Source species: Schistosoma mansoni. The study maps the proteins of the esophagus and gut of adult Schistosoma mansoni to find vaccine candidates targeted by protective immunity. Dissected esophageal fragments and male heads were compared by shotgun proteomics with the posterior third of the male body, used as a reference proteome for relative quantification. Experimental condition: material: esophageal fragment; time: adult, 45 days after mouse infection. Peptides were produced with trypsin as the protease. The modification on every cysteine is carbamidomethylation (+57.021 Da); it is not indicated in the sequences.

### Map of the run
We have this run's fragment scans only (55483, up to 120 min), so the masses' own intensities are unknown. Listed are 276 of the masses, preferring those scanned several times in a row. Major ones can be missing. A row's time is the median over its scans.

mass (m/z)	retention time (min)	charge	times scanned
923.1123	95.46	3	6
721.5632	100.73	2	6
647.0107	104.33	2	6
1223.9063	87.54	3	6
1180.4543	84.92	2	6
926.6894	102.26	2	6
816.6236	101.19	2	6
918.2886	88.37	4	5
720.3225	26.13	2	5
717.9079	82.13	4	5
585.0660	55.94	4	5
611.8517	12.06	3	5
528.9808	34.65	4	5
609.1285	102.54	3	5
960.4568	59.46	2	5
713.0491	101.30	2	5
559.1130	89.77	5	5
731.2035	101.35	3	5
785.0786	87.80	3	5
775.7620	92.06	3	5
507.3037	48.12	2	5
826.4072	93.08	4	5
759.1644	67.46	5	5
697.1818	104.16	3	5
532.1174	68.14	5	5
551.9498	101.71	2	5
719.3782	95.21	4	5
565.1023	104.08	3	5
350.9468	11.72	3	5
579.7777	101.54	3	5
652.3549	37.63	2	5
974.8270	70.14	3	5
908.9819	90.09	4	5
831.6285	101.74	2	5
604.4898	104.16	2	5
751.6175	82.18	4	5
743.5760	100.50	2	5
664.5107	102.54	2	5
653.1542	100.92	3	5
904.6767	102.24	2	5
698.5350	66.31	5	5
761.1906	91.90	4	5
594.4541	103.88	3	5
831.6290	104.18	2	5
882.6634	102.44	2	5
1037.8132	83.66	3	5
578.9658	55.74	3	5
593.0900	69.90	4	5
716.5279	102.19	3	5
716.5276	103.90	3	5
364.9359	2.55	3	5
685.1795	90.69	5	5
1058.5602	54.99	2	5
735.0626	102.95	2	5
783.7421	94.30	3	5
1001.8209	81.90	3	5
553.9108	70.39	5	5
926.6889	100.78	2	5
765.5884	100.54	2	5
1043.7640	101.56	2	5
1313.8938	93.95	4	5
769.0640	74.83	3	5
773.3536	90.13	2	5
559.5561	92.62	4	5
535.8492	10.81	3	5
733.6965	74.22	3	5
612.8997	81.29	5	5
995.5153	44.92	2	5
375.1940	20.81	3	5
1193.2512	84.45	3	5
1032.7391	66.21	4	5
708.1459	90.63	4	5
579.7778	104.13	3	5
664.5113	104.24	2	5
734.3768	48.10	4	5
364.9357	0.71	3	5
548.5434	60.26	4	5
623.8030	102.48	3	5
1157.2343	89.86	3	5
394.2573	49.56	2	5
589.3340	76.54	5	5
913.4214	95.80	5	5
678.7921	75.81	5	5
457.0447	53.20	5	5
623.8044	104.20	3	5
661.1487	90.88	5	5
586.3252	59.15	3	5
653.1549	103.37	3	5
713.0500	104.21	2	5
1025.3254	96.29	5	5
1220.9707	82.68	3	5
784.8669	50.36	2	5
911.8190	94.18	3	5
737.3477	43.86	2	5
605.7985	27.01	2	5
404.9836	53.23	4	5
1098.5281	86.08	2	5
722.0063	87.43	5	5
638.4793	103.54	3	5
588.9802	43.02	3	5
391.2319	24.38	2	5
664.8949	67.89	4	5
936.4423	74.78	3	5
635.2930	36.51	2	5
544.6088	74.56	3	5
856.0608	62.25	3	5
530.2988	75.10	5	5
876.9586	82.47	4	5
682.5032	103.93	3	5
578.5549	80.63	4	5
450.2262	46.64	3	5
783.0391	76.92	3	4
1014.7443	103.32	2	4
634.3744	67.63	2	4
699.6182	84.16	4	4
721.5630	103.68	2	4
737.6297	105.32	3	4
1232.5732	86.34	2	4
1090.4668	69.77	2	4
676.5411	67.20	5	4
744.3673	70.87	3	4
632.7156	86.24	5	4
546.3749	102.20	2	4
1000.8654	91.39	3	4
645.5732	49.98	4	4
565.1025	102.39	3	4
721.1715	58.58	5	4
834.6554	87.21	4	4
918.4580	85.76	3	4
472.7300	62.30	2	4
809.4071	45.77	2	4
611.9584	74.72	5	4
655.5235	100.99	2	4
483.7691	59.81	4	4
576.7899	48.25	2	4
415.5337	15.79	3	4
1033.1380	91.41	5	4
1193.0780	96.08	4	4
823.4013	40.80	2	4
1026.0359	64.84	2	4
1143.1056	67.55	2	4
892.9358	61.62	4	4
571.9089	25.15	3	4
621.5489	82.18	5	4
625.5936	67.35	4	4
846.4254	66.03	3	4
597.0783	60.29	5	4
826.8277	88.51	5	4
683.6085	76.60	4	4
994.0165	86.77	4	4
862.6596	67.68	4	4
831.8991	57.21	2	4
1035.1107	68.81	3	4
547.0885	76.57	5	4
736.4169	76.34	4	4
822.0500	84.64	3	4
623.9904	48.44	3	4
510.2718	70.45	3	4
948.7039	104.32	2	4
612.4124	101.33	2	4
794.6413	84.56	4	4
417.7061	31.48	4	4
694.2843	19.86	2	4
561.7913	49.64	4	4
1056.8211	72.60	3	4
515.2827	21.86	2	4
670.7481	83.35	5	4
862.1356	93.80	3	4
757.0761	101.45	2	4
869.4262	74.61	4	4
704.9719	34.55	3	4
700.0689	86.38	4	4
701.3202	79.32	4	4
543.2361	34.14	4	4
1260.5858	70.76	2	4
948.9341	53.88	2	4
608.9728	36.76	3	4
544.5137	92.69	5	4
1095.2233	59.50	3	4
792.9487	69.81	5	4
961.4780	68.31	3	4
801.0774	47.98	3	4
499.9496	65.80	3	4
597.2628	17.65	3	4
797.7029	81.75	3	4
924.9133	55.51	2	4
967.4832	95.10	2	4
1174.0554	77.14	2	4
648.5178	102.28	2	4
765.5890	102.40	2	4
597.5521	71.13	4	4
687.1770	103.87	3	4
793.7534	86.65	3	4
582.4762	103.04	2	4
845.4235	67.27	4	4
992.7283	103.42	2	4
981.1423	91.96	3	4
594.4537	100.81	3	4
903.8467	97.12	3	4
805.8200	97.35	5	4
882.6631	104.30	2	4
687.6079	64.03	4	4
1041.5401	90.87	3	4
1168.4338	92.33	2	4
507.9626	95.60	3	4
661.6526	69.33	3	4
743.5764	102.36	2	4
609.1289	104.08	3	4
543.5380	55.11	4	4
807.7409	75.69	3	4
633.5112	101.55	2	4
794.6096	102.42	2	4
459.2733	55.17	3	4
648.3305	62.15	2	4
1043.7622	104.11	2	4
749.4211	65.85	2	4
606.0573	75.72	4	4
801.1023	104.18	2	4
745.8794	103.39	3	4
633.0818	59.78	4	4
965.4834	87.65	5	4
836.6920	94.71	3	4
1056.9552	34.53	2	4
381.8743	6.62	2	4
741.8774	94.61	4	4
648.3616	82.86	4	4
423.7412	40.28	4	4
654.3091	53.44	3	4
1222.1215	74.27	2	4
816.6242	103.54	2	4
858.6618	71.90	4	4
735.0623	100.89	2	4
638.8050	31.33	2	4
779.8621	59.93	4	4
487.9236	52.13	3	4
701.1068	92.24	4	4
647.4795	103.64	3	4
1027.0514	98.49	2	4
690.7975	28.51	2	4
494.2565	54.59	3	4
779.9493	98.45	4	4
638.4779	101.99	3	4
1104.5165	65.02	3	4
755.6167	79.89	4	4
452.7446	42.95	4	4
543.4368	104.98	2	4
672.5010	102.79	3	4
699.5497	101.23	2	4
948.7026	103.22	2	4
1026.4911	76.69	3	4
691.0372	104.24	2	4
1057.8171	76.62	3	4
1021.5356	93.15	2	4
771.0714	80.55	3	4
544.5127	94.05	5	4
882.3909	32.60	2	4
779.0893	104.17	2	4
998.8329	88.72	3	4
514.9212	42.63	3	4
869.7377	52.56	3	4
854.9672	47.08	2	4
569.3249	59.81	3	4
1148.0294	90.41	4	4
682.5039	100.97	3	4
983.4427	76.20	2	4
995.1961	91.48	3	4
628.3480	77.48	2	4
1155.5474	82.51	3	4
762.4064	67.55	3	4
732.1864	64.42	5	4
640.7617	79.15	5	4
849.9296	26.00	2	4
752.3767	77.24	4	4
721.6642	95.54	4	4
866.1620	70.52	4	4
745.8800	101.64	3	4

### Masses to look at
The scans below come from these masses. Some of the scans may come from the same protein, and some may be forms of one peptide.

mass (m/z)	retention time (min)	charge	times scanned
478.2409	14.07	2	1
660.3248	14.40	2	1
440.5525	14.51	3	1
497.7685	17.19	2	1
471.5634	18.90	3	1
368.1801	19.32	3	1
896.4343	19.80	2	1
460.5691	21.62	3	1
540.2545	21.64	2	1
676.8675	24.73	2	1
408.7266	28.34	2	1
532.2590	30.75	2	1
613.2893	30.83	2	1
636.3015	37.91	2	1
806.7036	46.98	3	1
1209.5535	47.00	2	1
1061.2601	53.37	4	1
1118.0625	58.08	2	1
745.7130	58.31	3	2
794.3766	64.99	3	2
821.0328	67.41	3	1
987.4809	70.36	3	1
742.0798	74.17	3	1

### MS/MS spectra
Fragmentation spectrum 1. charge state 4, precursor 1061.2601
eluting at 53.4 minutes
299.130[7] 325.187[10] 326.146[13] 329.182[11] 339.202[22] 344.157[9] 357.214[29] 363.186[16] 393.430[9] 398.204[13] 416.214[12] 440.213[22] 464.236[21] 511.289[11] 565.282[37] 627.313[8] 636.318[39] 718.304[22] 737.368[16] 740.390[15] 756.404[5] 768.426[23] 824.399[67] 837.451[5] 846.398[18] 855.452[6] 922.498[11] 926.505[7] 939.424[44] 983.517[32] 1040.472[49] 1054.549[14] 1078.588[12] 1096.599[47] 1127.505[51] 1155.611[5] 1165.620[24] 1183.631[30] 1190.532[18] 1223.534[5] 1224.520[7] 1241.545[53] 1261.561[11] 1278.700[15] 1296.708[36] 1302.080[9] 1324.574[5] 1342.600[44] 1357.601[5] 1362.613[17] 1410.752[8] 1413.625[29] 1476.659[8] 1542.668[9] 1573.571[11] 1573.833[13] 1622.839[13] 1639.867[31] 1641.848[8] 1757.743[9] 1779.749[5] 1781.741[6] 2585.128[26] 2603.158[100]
Peaks accounted for:
363.19  y3
464.24  y4
565.28  y5
636.32  y6
737.37  y7
824.40  y8
939.42  y9
1040.47  y10
1127.51  y11
1241.55  y12
1342.60  y13
1413.63  y14
1542.67  y15
1757.74  y17
2603.16  y24
1302.08  y24^2+
357.21  b3
768.43  b7
855.45  b8
983.52  b9
1096.60  b10
1183.63  b11
1296.71  b12
1410.75  b13
756.40  b14^2+
1639.87  b15
1223.53  y12-18
1224.52  y12-17
1324.57  y13-18
2585.13  y24-18
1357.60  y25-17^2+
339.20  b3-18
837.45  b8-18
1078.59  b10-18
1165.62  b11-18
1278.70  b12-18
1622.84  b15-17
325.19  internal LPN
326.15  internal NTQ-18
329.18  internal LSQ
344.16  internal NTQ
416.21  internal SLSQ
440.21  internal PLND
627.31  internal PNSLSQ
718.30  internal PLNDYD
Candidate: DKLPNSLSQISINTQPLNDYDKSQEATNSTDSTATTDTK
Match probability: 0.98

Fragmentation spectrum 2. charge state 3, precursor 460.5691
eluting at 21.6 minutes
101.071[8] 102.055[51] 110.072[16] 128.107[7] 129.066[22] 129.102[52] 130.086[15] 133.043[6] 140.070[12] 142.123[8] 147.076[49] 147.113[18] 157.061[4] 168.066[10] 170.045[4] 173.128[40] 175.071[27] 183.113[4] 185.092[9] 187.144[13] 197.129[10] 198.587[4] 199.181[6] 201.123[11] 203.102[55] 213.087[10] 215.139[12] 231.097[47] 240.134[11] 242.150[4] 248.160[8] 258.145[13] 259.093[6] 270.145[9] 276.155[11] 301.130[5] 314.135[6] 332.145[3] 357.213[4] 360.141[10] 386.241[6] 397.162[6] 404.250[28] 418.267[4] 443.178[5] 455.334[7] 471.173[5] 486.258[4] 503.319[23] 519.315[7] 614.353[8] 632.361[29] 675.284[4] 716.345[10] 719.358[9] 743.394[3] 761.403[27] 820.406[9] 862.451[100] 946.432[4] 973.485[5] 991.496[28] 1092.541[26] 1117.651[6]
Peaks accounted for:
147.11  y1
276.16  y2
404.25  y3
503.32  y4
632.36  y5
761.40  y6
862.45  y7
991.50  y8
1092.54  y9
175.07  b2
129.10  y1-18
130.09  y1-17
258.15  y2-18
386.24  y3-18
614.35  y5-18
743.39  y6-18
973.49  y8-18
157.06  b2-18
270.15  b3-18
147.08  a2
173.13  internal SI-28
183.11  internal SI-18
187.14  internal IT-28
197.13  internal IT-18
201.12  internal SI
203.10  internal TE-28
213.09  internal TE-18
215.14  internal IT
231.10  internal TE
259.09  internal EE
314.14  internal TET-18
332.15  internal TET
357.21  internal EVK
360.14  internal ETE
486.26  internal EEVK
102.06  immonium E
Candidate: SSITETEEVKEK
Match probability: 0.99

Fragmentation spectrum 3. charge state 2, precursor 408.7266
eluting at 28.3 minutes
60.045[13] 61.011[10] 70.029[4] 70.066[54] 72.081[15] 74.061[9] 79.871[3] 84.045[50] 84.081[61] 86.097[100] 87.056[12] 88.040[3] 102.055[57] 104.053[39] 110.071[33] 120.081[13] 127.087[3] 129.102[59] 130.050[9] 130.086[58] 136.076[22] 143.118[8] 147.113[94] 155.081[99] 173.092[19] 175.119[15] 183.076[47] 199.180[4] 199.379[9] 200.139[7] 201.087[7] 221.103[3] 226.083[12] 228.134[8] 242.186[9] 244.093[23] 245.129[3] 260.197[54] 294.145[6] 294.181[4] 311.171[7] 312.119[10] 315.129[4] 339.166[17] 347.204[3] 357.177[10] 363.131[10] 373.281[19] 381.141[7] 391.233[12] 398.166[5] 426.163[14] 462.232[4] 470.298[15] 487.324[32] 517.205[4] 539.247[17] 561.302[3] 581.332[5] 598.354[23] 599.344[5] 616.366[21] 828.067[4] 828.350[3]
Peaks accounted for:
147.11  y1
260.20  y2
373.28  y3
487.32  y4
616.37  y5
201.09  b2
129.10  y1-18
130.09  y1-17
242.19  y2-18
470.30  y4-17
598.35  y5-18
599.34  y5-17
183.08  b2-18
312.12  b3-18
426.16  b4-18
539.25  b5-18
102.06  a1
173.09  a2
200.14  internal NL-28
226.08  internal EN-18
228.13  internal NL
244.09  internal EN
315.13  internal AEN
339.17  internal ENL-18
357.18  internal ENL
84.05  immonium E-18
84.08  immonium K-17
86.10  immonium L/I
87.06  immonium N
Candidate: EAENLLK
Match probability: 0.99

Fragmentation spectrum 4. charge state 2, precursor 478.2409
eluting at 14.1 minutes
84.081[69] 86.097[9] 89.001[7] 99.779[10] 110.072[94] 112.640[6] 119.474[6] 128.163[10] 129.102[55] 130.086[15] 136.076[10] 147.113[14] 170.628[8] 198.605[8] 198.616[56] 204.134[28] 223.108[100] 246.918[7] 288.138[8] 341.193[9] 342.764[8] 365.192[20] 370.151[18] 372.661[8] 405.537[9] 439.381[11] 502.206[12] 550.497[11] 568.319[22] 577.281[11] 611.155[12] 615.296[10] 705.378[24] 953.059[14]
Peaks accounted for:
147.11  y1
204.13  y2
341.19  y3
568.32  y5
705.38  y6
502.21  b4
615.30  b5
129.10  y1-18
130.09  y1-17
370.15  b3-18
223.11  a2
365.19  internal HNL
84.08  immonium K-17
86.10  immonium L/I
110.07  immonium H
136.08  immonium Y
Candidate: SYHNLHGK
Match probability: 0.99

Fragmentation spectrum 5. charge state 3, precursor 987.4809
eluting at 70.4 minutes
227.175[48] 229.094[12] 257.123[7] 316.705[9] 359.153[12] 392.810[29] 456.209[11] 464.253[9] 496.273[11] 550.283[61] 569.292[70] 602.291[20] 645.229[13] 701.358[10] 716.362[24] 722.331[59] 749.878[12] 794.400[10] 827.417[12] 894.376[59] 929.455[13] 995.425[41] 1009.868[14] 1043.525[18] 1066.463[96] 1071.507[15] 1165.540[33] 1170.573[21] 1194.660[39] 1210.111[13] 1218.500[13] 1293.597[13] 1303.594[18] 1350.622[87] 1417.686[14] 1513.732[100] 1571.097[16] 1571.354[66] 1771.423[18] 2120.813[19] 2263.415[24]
Peaks accounted for:
550.28  y4
722.33  y6
894.38  y8
995.43  y9
1066.46  y10
1165.54  y11
1293.60  y13
1350.62  y14
359.15  b4
456.21  b5
569.29  b6
794.40  b9
1071.51  b12
1170.57  b13
229.09  internal NN
Candidate: VGDSPIPGAGGYVVNNIGGAVATGDGDLMMR
Match probability: 0.90
Probable second peptide in the scan: IIFSPLTEEDLGYYSVK/2 at m/z 987.51, with b2 227.18, y4 496.27, y6 716.36, y11 1303.59, y13 1513.73

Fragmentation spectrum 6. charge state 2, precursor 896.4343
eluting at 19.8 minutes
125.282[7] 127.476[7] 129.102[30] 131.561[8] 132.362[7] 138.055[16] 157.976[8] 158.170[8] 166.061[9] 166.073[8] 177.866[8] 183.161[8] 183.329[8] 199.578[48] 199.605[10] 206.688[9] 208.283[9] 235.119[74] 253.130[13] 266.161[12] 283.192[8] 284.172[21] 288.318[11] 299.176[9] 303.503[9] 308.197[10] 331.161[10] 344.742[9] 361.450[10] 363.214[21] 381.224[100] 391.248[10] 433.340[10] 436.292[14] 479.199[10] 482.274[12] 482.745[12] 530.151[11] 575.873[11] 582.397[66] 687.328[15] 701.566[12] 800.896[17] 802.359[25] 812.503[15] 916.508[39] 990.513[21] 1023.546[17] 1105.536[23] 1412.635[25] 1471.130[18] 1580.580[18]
Peaks accounted for:
284.17  y2
381.22  y3
482.27  y4
990.51  y9
1105.54  y10
331.16  b3
687.33  b6
802.36  b7
129.10  y1-18
266.16  y2-18
363.21  y3-18
Candidate: KSDENIN[+0.9840]GHSNLTPHK
Match probability: 0.90

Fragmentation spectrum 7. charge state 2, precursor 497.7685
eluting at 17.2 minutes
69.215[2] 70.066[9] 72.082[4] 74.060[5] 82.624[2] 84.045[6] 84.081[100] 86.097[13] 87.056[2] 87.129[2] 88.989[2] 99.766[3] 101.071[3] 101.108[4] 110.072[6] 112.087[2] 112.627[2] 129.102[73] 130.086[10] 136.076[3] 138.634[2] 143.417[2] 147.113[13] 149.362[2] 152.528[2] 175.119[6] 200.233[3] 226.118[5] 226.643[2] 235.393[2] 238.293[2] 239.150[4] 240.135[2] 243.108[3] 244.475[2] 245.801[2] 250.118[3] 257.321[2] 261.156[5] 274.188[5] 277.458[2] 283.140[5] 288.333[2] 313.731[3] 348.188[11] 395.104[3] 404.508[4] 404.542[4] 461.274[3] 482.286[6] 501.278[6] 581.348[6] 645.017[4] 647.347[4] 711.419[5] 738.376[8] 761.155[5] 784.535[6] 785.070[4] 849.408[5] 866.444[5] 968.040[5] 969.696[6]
Peaks accounted for:
147.11  y1
261.16  y2
348.19  y3
461.27  y4
738.38  y6
866.44  y7
647.35  b5
129.10  y1-18
130.09  y1-17
849.41  y7-17
239.15  b2-18
240.14  b2-17
101.11  a1
84.05  immonium Q-17
84.08  immonium K-17
86.10  immonium L/I
87.06  immonium N
101.07  immonium Q
136.08  immonium Y
Candidate: KQNYLSNK
Match probability: 0.99

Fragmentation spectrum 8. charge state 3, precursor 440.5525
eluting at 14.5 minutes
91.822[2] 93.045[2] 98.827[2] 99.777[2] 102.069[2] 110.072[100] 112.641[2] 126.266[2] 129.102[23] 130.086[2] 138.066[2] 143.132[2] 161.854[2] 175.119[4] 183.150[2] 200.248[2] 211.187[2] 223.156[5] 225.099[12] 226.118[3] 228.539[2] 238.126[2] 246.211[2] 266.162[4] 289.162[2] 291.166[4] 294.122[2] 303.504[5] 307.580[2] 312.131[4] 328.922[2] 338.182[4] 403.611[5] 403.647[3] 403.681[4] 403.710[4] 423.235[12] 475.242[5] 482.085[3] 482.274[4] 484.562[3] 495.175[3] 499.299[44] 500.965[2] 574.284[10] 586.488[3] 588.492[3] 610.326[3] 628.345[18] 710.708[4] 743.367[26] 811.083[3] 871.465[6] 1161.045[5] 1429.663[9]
Peaks accounted for:
175.12  y1
289.16  y2
499.30  y4
628.35  y5
743.37  y6
871.47  y7
225.10  b2
312.13  b3
482.27  y4-17
610.33  y5-18
294.12  b3-18
266.16  internal HK
110.07  immonium H
Candidate: HSSHKDEPINR
Match probability: 0.99
Probable second peptide in the scan: HSIHASNPGESGK/3 at m/z 440.88, with y3 291.17, b3 338.18, b4 475.24, y6 574.28

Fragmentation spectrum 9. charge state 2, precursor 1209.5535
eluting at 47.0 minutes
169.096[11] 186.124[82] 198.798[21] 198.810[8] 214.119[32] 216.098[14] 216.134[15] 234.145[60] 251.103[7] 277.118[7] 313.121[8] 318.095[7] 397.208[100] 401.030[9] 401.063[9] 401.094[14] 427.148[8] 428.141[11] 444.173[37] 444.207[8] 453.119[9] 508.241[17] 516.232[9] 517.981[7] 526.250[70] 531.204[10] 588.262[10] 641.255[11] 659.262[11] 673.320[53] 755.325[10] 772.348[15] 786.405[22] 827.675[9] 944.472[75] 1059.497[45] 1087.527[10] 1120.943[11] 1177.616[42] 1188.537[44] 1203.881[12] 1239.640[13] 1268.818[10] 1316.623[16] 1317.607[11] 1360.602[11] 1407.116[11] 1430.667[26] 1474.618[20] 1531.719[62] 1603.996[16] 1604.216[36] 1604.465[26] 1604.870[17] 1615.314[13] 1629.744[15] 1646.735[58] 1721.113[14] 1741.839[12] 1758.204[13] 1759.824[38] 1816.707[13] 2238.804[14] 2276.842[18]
Peaks accounted for:
234.15  y2
397.21  y3
526.25  y4
673.32  y5
786.41  y6
944.47  y8
1059.50  y9
1188.54  y10
1316.62  y11
1430.67  y12
1531.72  y13
1646.74  y14
1759.82  y15
214.12  b2
444.17  b4
531.20  b5
659.26  b6
772.35  b7
1474.62  b13
216.13  y2-18
508.24  y4-18
1629.74  y14-17
1741.84  y15-18
427.15  b4-17
641.26  b6-18
755.33  b7-17
186.12  a2
216.10  internal SQ
251.10  internal YS
277.12  internal FE
318.10  internal DDS
444.21  internal DSQL
Candidate: NVDDSQLDTNKEDGTLFEYSK
Match probability: 0.99

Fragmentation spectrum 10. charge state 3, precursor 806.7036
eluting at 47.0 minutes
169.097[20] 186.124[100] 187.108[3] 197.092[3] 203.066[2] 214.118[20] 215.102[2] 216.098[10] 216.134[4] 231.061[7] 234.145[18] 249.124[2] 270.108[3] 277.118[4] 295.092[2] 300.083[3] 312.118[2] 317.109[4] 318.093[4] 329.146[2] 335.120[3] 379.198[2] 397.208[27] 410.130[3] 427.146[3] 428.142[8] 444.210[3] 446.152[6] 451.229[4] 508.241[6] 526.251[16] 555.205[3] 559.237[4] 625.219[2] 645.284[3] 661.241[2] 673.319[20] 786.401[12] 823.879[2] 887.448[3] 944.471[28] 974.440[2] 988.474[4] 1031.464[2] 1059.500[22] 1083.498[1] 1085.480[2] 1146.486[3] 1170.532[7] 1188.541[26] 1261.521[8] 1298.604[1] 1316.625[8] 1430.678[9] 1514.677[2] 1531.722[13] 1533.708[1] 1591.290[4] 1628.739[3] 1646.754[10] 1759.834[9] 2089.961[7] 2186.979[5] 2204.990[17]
The same neutral mass as scan 9, in a different charge state and at about the same time. Shared peaks include scan 9's y8, y9, y10, y11, y12, y13, y14 and y15.
Peaks accounted for:
234.15  y2
397.21  y3
526.25  y4
673.32  y5
786.40  y6
887.45  y7
944.47  y8
1059.50  y9
1188.54  y10
1316.63  y11
1430.68  y12
1531.72  y13
1646.75  y14
823.88  y14^2+
1759.83  y15
2089.96  y18
2204.99  y19
214.12  b2
329.15  b3
216.13  y2-18
379.20  y3-18
508.24  y4-18
1170.53  y10-18
1628.74  y14-18
2186.98  y19-18
197.09  b2-17
312.12  b3-17
427.15  b4-17
186.12  a2
187.11  internal VD-28
203.07  internal DS
215.10  internal VD
216.10  internal SQ
231.06  internal DD
249.12  internal FE-28
277.12  internal FE
300.08  internal DDS-18
318.09  internal DDS
444.21  internal DSQL
446.15  internal DDSQ
Candidate: NVDDSQLDTNKEDGTLFEYSK
Match probability: 0.99

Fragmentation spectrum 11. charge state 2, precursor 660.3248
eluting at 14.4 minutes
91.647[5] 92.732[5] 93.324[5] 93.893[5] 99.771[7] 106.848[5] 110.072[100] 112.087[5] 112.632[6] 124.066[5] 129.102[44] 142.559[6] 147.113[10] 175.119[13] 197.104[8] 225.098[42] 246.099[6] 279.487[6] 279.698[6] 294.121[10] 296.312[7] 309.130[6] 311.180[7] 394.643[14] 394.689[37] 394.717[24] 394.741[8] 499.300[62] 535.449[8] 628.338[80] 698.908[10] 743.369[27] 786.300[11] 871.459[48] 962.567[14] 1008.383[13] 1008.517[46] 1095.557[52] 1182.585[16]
The same neutral mass as scan 8, at another charge and at about the same time. Recurring here: that scan's b2, y1, y4, y5, y6 and y7.
Peaks accounted for:
175.12  y1
499.30  y4
628.34  y5
743.37  y6
871.46  y7
1008.52  y8
1095.56  y9
1182.59  y10
225.10  b2
294.12  b3-18
197.10  a2
110.07  immonium H
112.09  immonium R-17
Candidate: HSSHKDEPINR
Match probability: 0.99

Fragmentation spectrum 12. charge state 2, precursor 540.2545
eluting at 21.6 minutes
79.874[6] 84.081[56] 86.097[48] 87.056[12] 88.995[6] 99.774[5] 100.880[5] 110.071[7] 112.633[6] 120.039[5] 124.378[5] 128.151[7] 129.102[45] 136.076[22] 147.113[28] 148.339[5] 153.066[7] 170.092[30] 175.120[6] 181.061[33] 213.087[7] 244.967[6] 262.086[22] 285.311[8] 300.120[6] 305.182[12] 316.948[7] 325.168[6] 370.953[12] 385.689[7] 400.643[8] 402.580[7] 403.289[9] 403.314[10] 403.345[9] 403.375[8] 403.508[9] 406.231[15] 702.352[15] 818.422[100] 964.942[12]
Peaks accounted for:
147.11  y1
305.18  y3
406.23  y4
818.42  y8
262.09  b2
129.10  y1-18
87.06  a1
300.12  internal PDS
84.08  immonium K-17
86.10  immonium L/I
Candidate: NM[+15.9949]PDSLTSAK
Match probability: 0.90

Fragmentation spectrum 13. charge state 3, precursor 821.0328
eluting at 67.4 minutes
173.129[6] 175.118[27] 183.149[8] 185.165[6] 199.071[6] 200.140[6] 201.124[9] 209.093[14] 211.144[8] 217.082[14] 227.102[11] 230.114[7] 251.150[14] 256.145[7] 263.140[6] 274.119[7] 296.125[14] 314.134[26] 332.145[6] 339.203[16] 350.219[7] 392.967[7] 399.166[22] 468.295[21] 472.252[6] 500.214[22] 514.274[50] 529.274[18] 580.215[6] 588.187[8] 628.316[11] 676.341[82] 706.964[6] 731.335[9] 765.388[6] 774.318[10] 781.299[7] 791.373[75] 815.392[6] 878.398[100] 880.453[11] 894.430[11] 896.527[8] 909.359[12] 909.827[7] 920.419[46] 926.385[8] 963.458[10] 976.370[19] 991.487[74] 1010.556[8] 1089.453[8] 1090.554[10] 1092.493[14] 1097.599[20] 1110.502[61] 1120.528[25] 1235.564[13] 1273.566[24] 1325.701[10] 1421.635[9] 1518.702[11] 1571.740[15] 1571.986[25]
Peaks accounted for:
175.12  y1
774.32  y6
976.37  y8
1089.45  y9
251.15  b2
765.39  b7
894.43  b8
1110.50  b10
1273.57  b11
472.25  y4-98
529.27  y5-98
676.34  y6-98
791.37  y7-98
878.40  y8-98
991.49  y9-98
1090.55  y10-98
963.46  b9-18
1092.49  b10-18
173.13  internal LS-28
199.07  internal ES-18
201.12  internal LS
217.08  internal ES
230.11  internal TQ
263.14  internal YV
Candidate: LHTQLGDESEYVLSDFGS[+79.9663]LDR
Match probability: 0.95

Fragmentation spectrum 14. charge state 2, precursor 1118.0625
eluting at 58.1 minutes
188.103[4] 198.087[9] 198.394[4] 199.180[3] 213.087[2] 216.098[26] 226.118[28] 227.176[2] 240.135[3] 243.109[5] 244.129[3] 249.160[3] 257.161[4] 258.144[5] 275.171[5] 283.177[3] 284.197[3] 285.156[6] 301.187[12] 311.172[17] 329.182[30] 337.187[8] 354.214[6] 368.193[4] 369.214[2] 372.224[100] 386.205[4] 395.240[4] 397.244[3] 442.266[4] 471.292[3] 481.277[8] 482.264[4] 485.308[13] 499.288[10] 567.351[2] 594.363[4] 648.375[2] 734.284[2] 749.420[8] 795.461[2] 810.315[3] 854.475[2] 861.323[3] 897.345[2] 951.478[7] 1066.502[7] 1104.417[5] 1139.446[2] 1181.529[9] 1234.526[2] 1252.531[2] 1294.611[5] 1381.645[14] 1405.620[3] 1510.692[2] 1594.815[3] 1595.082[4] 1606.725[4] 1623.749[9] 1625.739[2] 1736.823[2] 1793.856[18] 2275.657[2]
Peaks accounted for:
275.17  y2
372.22  y3
485.31  y4
648.38  y5
749.42  y6
951.48  y8
1066.50  y9
1181.53  y10
1294.61  y11
1381.65  y12
1623.75  y14
1736.82  y15
1793.86  y16
216.10  b2
329.18  b3
442.27  b4
499.29  b5
854.48  b8
257.16  y2-18
258.14  y2-17
354.21  y3-18
1606.73  y14-17
198.09  b2-18
311.17  b3-18
481.28  b5-18
482.26  b5-17
594.36  b6-18
188.10  a2
301.19  a3
471.29  a5
199.18  internal LI-28
226.12  internal PQ
227.18  internal LI
243.11  internal NQ
284.20  internal LIG
285.16  internal GIN
Candidate: NTLIGINQSLDDSDTYIPQK
Match probability: 0.99

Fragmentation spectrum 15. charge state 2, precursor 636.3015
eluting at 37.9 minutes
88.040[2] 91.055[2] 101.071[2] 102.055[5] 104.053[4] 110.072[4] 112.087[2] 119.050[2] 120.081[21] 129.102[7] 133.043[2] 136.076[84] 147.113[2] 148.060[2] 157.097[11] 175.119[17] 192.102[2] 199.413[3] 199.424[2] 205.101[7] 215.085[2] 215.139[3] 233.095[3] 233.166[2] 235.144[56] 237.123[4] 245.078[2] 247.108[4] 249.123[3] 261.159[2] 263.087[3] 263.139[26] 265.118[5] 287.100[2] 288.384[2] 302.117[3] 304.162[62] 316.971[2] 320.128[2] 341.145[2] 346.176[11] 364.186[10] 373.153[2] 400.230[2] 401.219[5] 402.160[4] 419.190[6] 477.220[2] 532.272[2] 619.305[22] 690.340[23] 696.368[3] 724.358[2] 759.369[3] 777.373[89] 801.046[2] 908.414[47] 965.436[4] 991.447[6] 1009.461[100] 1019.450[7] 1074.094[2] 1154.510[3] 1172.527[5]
Peaks accounted for:
175.12  y1
304.16  y2
419.19  y3
532.27  y4
619.31  y5
690.34  y6
777.37  y7
908.41  y8
1009.46  y9
1172.53  y10
263.14  b2
364.19  b3
402.16  y3-17
759.37  y7-18
991.45  y9-18
1154.51  y10-18
346.18  b3-18
477.22  b4-18
235.14  a2
205.10  internal TM-28
215.09  internal TM-18
233.10  internal TM
237.12  internal YT-28
245.08  internal DE
247.11  internal YT-18
265.12  internal YT
302.12  internal TMS-18
320.13  internal TMS
88.04  immonium D
102.06  immonium E
104.05  immonium M
112.09  immonium R-17
136.08  immonium Y
Candidate: VYTMSASIDER
Match probability: 0.99

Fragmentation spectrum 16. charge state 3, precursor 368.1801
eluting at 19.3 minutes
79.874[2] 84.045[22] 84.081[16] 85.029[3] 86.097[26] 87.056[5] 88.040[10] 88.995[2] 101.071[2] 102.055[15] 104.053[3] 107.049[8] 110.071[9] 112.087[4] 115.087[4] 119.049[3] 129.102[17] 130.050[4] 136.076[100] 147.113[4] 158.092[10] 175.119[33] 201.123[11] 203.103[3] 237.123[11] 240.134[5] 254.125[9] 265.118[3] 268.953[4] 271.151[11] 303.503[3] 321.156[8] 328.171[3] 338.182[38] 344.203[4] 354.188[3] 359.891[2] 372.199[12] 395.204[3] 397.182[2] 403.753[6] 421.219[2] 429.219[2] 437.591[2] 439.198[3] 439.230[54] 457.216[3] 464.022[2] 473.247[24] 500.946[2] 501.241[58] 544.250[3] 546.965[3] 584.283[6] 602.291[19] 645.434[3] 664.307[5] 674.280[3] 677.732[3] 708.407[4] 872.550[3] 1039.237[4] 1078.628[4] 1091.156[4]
Peaks accounted for:
175.12  y1
338.18  y2
439.23  y3
602.29  y4
271.15  b2
372.20  b3
501.24  b4
664.31  b5
158.09  y1-17
321.16  y2-17
421.22  y3-18
584.28  y4-18
254.13  b2-17
354.19  b3-18
87.06  a1
344.20  a3
473.25  a4
237.12  internal YT-28
265.12  internal YT
84.05  immonium E-18
102.06  immonium E
112.09  immonium R-17
136.08  immonium Y
Candidate: NRTEYTYR
Match probability: 0.99

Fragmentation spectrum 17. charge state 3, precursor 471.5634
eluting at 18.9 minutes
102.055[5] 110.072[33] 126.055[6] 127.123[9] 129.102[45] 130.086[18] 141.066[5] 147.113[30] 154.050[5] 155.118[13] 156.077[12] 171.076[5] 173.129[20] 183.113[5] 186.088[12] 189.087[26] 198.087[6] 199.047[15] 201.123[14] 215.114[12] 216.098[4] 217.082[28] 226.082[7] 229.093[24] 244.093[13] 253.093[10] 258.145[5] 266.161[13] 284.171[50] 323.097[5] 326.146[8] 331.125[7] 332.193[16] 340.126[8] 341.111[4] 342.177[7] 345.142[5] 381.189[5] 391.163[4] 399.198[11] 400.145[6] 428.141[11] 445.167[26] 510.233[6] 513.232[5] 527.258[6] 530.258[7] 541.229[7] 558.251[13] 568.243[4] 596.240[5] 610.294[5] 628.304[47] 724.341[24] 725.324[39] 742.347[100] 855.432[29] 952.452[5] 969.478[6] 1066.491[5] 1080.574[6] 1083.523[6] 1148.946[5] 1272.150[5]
Peaks accounted for:
147.11  y1
284.17  y2
399.20  y3
527.26  y4
628.30  y5
742.35  y6
855.43  y7
969.48  y8
1083.52  y9
201.12  b2
558.25  b5
129.10  y1-18
130.09  y1-17
266.16  y2-18
381.19  y3-18
510.23  y4-17
610.29  y5-18
724.34  y6-18
725.32  y6-17
952.45  y8-17
1066.49  y9-17
183.11  b2-18
541.23  b5-17
173.13  a2
530.26  a5
189.09  internal SE-28
198.09  internal NT-18
216.10  internal NT
217.08  internal SE
226.08  internal EN-18
229.09  internal NN
244.09  internal EN
253.09  internal DH
331.13  internal SEN
342.18  internal NNI
345.14  internal TQD
445.17  internal SENN
102.06  immonium E
110.07  immonium H
Candidate: ISENNINTQDHK
Match probability: 0.99

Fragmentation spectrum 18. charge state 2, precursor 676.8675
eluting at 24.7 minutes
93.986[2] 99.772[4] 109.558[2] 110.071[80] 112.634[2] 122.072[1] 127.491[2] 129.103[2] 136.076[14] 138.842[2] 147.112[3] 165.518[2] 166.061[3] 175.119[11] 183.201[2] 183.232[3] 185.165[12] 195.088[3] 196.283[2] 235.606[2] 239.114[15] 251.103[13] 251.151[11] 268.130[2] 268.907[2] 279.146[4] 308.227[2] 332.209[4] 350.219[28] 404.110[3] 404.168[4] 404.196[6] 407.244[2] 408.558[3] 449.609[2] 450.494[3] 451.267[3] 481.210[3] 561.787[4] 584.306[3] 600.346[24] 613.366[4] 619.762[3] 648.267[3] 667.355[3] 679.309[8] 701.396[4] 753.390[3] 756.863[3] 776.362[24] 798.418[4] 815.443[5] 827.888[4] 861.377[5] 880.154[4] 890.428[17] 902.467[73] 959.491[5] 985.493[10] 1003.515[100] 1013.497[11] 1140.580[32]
Peaks accounted for:
175.12  y1
600.35  y5
701.40  y6
815.44  y7
902.47  y8
1003.52  y9
1140.58  y10
350.22  b3
451.27  b4
753.39  b7
798.42  y7-17
561.79  y10-18^2+
332.21  b3-18
185.17  a2
239.11  internal HT
251.15  internal IH
110.07  immonium H
Candidate: VIHTSNTPTLNR
Match probability: 0.99

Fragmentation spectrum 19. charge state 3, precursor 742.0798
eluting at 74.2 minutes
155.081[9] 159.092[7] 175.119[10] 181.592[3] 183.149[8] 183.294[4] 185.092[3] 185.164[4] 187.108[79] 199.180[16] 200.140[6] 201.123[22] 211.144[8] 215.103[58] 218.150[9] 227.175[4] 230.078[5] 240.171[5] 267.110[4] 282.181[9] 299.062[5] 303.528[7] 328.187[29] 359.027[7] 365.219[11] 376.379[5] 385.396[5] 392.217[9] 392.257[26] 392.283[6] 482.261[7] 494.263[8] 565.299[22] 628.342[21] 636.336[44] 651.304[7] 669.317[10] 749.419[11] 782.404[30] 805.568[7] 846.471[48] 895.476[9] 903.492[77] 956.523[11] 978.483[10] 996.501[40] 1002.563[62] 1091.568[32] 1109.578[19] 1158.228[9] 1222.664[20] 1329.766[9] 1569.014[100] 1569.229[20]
Peaks accounted for:
218.15  y2
365.22  y3
494.26  y4
565.30  y5
636.34  y6
749.42  y7
846.47  y8
903.49  y9
1002.56  y10
1329.77  y13
215.10  b2
328.19  b3
996.50  b9
1109.58  b10
1222.66  b11
200.14  y2-18
201.12  y2-17
978.48  b9-18
1091.57  b10-18
187.11  a2
155.08  internal GP
183.15  internal PL-28
199.18  internal LL-28
211.14  internal PL
227.18  internal LL
267.11  internal EH
282.18  internal PLA
482.26  internal PLAAE
Candidate: DVLLSTEHTLIVGPLAAEFAK
Match probability: 0.99

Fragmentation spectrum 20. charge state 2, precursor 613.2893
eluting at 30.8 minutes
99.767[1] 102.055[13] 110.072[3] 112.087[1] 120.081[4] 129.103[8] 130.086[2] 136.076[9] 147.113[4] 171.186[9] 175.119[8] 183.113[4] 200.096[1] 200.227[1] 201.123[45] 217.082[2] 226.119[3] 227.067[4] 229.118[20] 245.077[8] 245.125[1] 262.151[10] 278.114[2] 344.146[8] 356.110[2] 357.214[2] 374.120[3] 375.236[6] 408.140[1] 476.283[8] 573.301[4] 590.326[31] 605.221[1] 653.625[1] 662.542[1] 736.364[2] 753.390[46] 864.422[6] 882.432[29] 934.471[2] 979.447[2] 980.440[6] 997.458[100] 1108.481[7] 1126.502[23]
Peaks accounted for:
175.12  y1
262.15  y2
375.24  y3
476.28  y4
590.33  y5
753.39  y6
882.43  y7
997.46  y8
1126.50  y9
229.12  b2
344.15  b3
245.13  y2-17
573.30  y5-17
736.36  y6-17
864.42  y7-18
979.45  y8-18
980.44  y8-17
1108.48  y9-18
201.12  a2
217.08  internal ED-28
227.07  internal ED-18
245.08  internal ED
278.11  internal YN
356.11  internal EDE-18
374.12  internal EDE
408.14  internal DEY
102.06  immonium E
112.09  immonium R-17
136.08  immonium Y
Candidate: VEDEYNTLSR
Match probability: 0.99

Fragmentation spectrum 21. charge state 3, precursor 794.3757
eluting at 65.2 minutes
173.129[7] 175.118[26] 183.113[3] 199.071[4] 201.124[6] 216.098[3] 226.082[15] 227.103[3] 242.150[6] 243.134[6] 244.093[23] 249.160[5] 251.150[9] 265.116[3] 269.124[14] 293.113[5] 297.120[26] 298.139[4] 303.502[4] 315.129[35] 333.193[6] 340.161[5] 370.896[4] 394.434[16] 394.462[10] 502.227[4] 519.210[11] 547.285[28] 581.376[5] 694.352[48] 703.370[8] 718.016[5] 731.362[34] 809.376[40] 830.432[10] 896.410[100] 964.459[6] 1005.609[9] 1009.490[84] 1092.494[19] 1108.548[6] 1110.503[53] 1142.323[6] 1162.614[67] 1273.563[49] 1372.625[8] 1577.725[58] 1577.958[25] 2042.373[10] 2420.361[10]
Against scan 13, this peptide measures about 79.97 Da lighter. Shared peaks include that scan's b2, b10, b11 and y1. Shifted by that mass: that scan's y6 to 694.35, y8 to 896.41, y9 to 1009.49.
Peaks accounted for:
175.12  y1
547.29  y5
694.35  y6
809.38  y7
896.41  y8
1009.49  y9
1108.55  y10
251.15  b2
1110.50  b10
1273.56  b11
1372.63  b12
1092.49  b10-18
173.13  internal LS-28
183.11  internal LS-18
201.12  internal LS
242.15  internal QL
265.12  internal EY-28
293.11  internal EY
Candidate: LHTQLGDESEYVLSDFGSLDR
Match probability: 0.90

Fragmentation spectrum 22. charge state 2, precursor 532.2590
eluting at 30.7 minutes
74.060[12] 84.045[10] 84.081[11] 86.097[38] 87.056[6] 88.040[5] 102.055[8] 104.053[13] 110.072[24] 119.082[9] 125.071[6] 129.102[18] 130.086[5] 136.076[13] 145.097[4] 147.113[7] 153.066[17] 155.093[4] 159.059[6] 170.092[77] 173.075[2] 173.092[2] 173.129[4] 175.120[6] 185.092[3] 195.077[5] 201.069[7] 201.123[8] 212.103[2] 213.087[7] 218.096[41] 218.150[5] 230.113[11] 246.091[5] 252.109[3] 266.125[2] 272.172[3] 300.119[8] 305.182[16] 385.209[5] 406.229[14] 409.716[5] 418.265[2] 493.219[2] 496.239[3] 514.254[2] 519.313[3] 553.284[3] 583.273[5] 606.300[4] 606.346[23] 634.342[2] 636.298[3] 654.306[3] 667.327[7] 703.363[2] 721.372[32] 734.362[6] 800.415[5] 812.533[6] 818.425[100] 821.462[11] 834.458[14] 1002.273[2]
Compared with scan 12, the neutral mass is about 15.99 Da lighter. Shared peaks include scan 12's y1, y3, y4 and y8. Moved by the same mass: that scan's b2 to 246.09.
Peaks accounted for:
147.11  y1
218.15  y2
305.18  y3
406.23  y4
519.31  y5
606.35  y6
721.37  y7
818.43  y8
409.72  y8^2+
246.09  b2
129.10  y1-18
130.09  y1-17
201.12  y2-17
703.36  y7-18
800.42  y8-18
87.06  a1
218.10  a2
185.09  internal PD-28
213.09  internal PD
300.12  internal PDS
514.25  internal PDSLT
74.06  immonium T
84.08  immonium K-17
86.10  immonium L/I
88.04  immonium D
104.05  immonium M
Candidate: NMPDSLTSAK
Match probability: 0.99

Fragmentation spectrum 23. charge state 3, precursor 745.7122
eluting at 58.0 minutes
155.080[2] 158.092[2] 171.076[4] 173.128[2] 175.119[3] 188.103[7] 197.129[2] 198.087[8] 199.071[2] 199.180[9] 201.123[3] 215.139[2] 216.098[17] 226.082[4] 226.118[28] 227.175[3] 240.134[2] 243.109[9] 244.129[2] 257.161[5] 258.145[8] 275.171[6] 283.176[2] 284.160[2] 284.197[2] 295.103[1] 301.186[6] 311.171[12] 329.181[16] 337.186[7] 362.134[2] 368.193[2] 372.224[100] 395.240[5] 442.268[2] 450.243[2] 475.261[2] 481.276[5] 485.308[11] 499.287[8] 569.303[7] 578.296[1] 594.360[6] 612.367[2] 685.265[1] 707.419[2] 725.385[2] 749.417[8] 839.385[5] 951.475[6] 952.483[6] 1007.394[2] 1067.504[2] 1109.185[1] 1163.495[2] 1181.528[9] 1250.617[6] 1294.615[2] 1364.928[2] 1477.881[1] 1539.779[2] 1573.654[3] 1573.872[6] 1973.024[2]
Same neutral mass as scan 14, in a different charge state and at about the same time. Recurring here: scan 14's b5, y2, y3, y4, y6, y8, y10 and y11.
Peaks accounted for:
275.17  y2
372.22  y3
485.31  y4
749.42  y6
951.48  y8
1181.53  y10
1294.62  y11
216.10  b2
329.18  b3
442.27  b4
499.29  b5
612.37  b6
257.16  y2-18
258.15  y2-17
198.09  b2-18
199.07  b2-17
311.17  b3-18
481.28  b5-18
594.36  b6-18
188.10  a2
301.19  a3
173.13  internal SL-28
197.13  internal TL-18
199.18  internal LI-28
201.12  internal SL
215.14  internal TL
226.12  internal PQ
227.18  internal LI
243.11  internal NQ
284.20  internal LIG
952.48  y8 iso1
Candidate: NTLIGINQSLDDSDTYIPQK
Match probability: 0.99

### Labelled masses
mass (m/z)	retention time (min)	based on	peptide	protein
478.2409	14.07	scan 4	SYHNLHGK	Centrosomal protein of 162 kDa (A0A3Q0KD41)
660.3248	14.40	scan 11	HSSHKDEPINR	Centrosomal protein of 162 kDa (A0A3Q0KD41)
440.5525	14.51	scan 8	HSSHKDEPINR	Centrosomal protein of 162 kDa (A0A3Q0KD41)
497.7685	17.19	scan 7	KQNYLSNK	Centrosomal protein of 162 kDa (A0A3Q0KD41)
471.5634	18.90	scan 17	ISENNINTQDHK	Centrosomal protein of 162 kDa (A0A3Q0KD41)
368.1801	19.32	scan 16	NRTEYTYR	Centrosomal protein of 162 kDa (A0A3Q0KD41)
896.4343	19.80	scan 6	KSDENIN[+0.9840]GHSNLTPHK	Centrosomal protein of 162 kDa (A0A3Q0KD41)
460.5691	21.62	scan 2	SSITETEEVKEK	Centrosomal protein of 162 kDa (A0A3Q0KD41)
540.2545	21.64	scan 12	NM[+15.9949]PDSLTSAK	Centrosomal protein of 162 kDa (A0A3Q0KD41)
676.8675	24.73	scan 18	VIHTSNTPTLNR	Centrosomal protein of 162 kDa (A0A3Q0KD41)
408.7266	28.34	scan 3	EAENLLK	Centrosomal protein of 162 kDa (A0A3Q0KD41)
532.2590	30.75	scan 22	NMPDSLTSAK	Centrosomal protein of 162 kDa (A0A3Q0KD41)
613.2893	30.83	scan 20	VEDEYNTLSR	Centrosomal protein of 162 kDa (A0A3Q0KD41)
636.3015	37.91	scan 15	VYTMSASIDER	Centrosomal protein of 162 kDa (A0A3Q0KD41)
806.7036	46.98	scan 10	NVDDSQLDTNKEDGTLFEYSK	Centrosomal protein of 162 kDa (A0A3Q0KD41)
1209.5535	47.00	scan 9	NVDDSQLDTNKEDGTLFEYSK	Centrosomal protein of 162 kDa (A0A3Q0KD41)
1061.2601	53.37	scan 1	DKLPNSLSQISINTQPLNDYDKSQEATNSTDSTATTDTK	Centrosomal protein of 162 kDa (A0A3Q0KD41)
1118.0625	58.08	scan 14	NTLIGINQSLDDSDTYIPQK	Centrosomal protein of 162 kDa (A0A3Q0KD41)
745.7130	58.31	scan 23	NTLIGINQSLDDSDTYIPQK	Centrosomal protein of 162 kDa (A0A3Q0KD41)
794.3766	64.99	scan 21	LHTQLGDESEYVLSDFGSLDR	Centrosomal protein of 162 kDa (A0A3Q0KD41)
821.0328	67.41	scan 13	LHTQLGDESEYVLSDFGS[+79.9663]LDR	Centrosomal protein of 162 kDa (A0A3Q0KD41)
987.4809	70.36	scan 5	VGDSPIPGAGGYVVNNIGGAVATGDGDLMMR	Family T2 unassigned peptidase (T02 family) (G4V9Q9)
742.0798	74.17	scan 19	DVLLSTEHTLIVGPLAAEFAK	Family T2 unassigned peptidase (T02 family) (G4V9Q9)

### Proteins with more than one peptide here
- Scans 1, 2, 3, 4, 6, 7, 8, 9, 10, 11, 12, 13, 14, 15, 16, 17, 18, 20, 21, 22 and 23: 16 peptides of Centrosomal protein of 162 kDa (A0A3Q0KD41). These scans cover residues 17-37, 47-85, 99-110, 165-180, 223-234, 279-285, 311-318, 364-373, 415-422, 425-456, 460-470, 474-493 and 510-539 of its 847 residues.
- Scans 5 and 19: 2 peptides of Family T2 unassigned peptidase (T02 family) (G4V9Q9). These scans cover residues 123-143 and 246-276 of its 359 residues.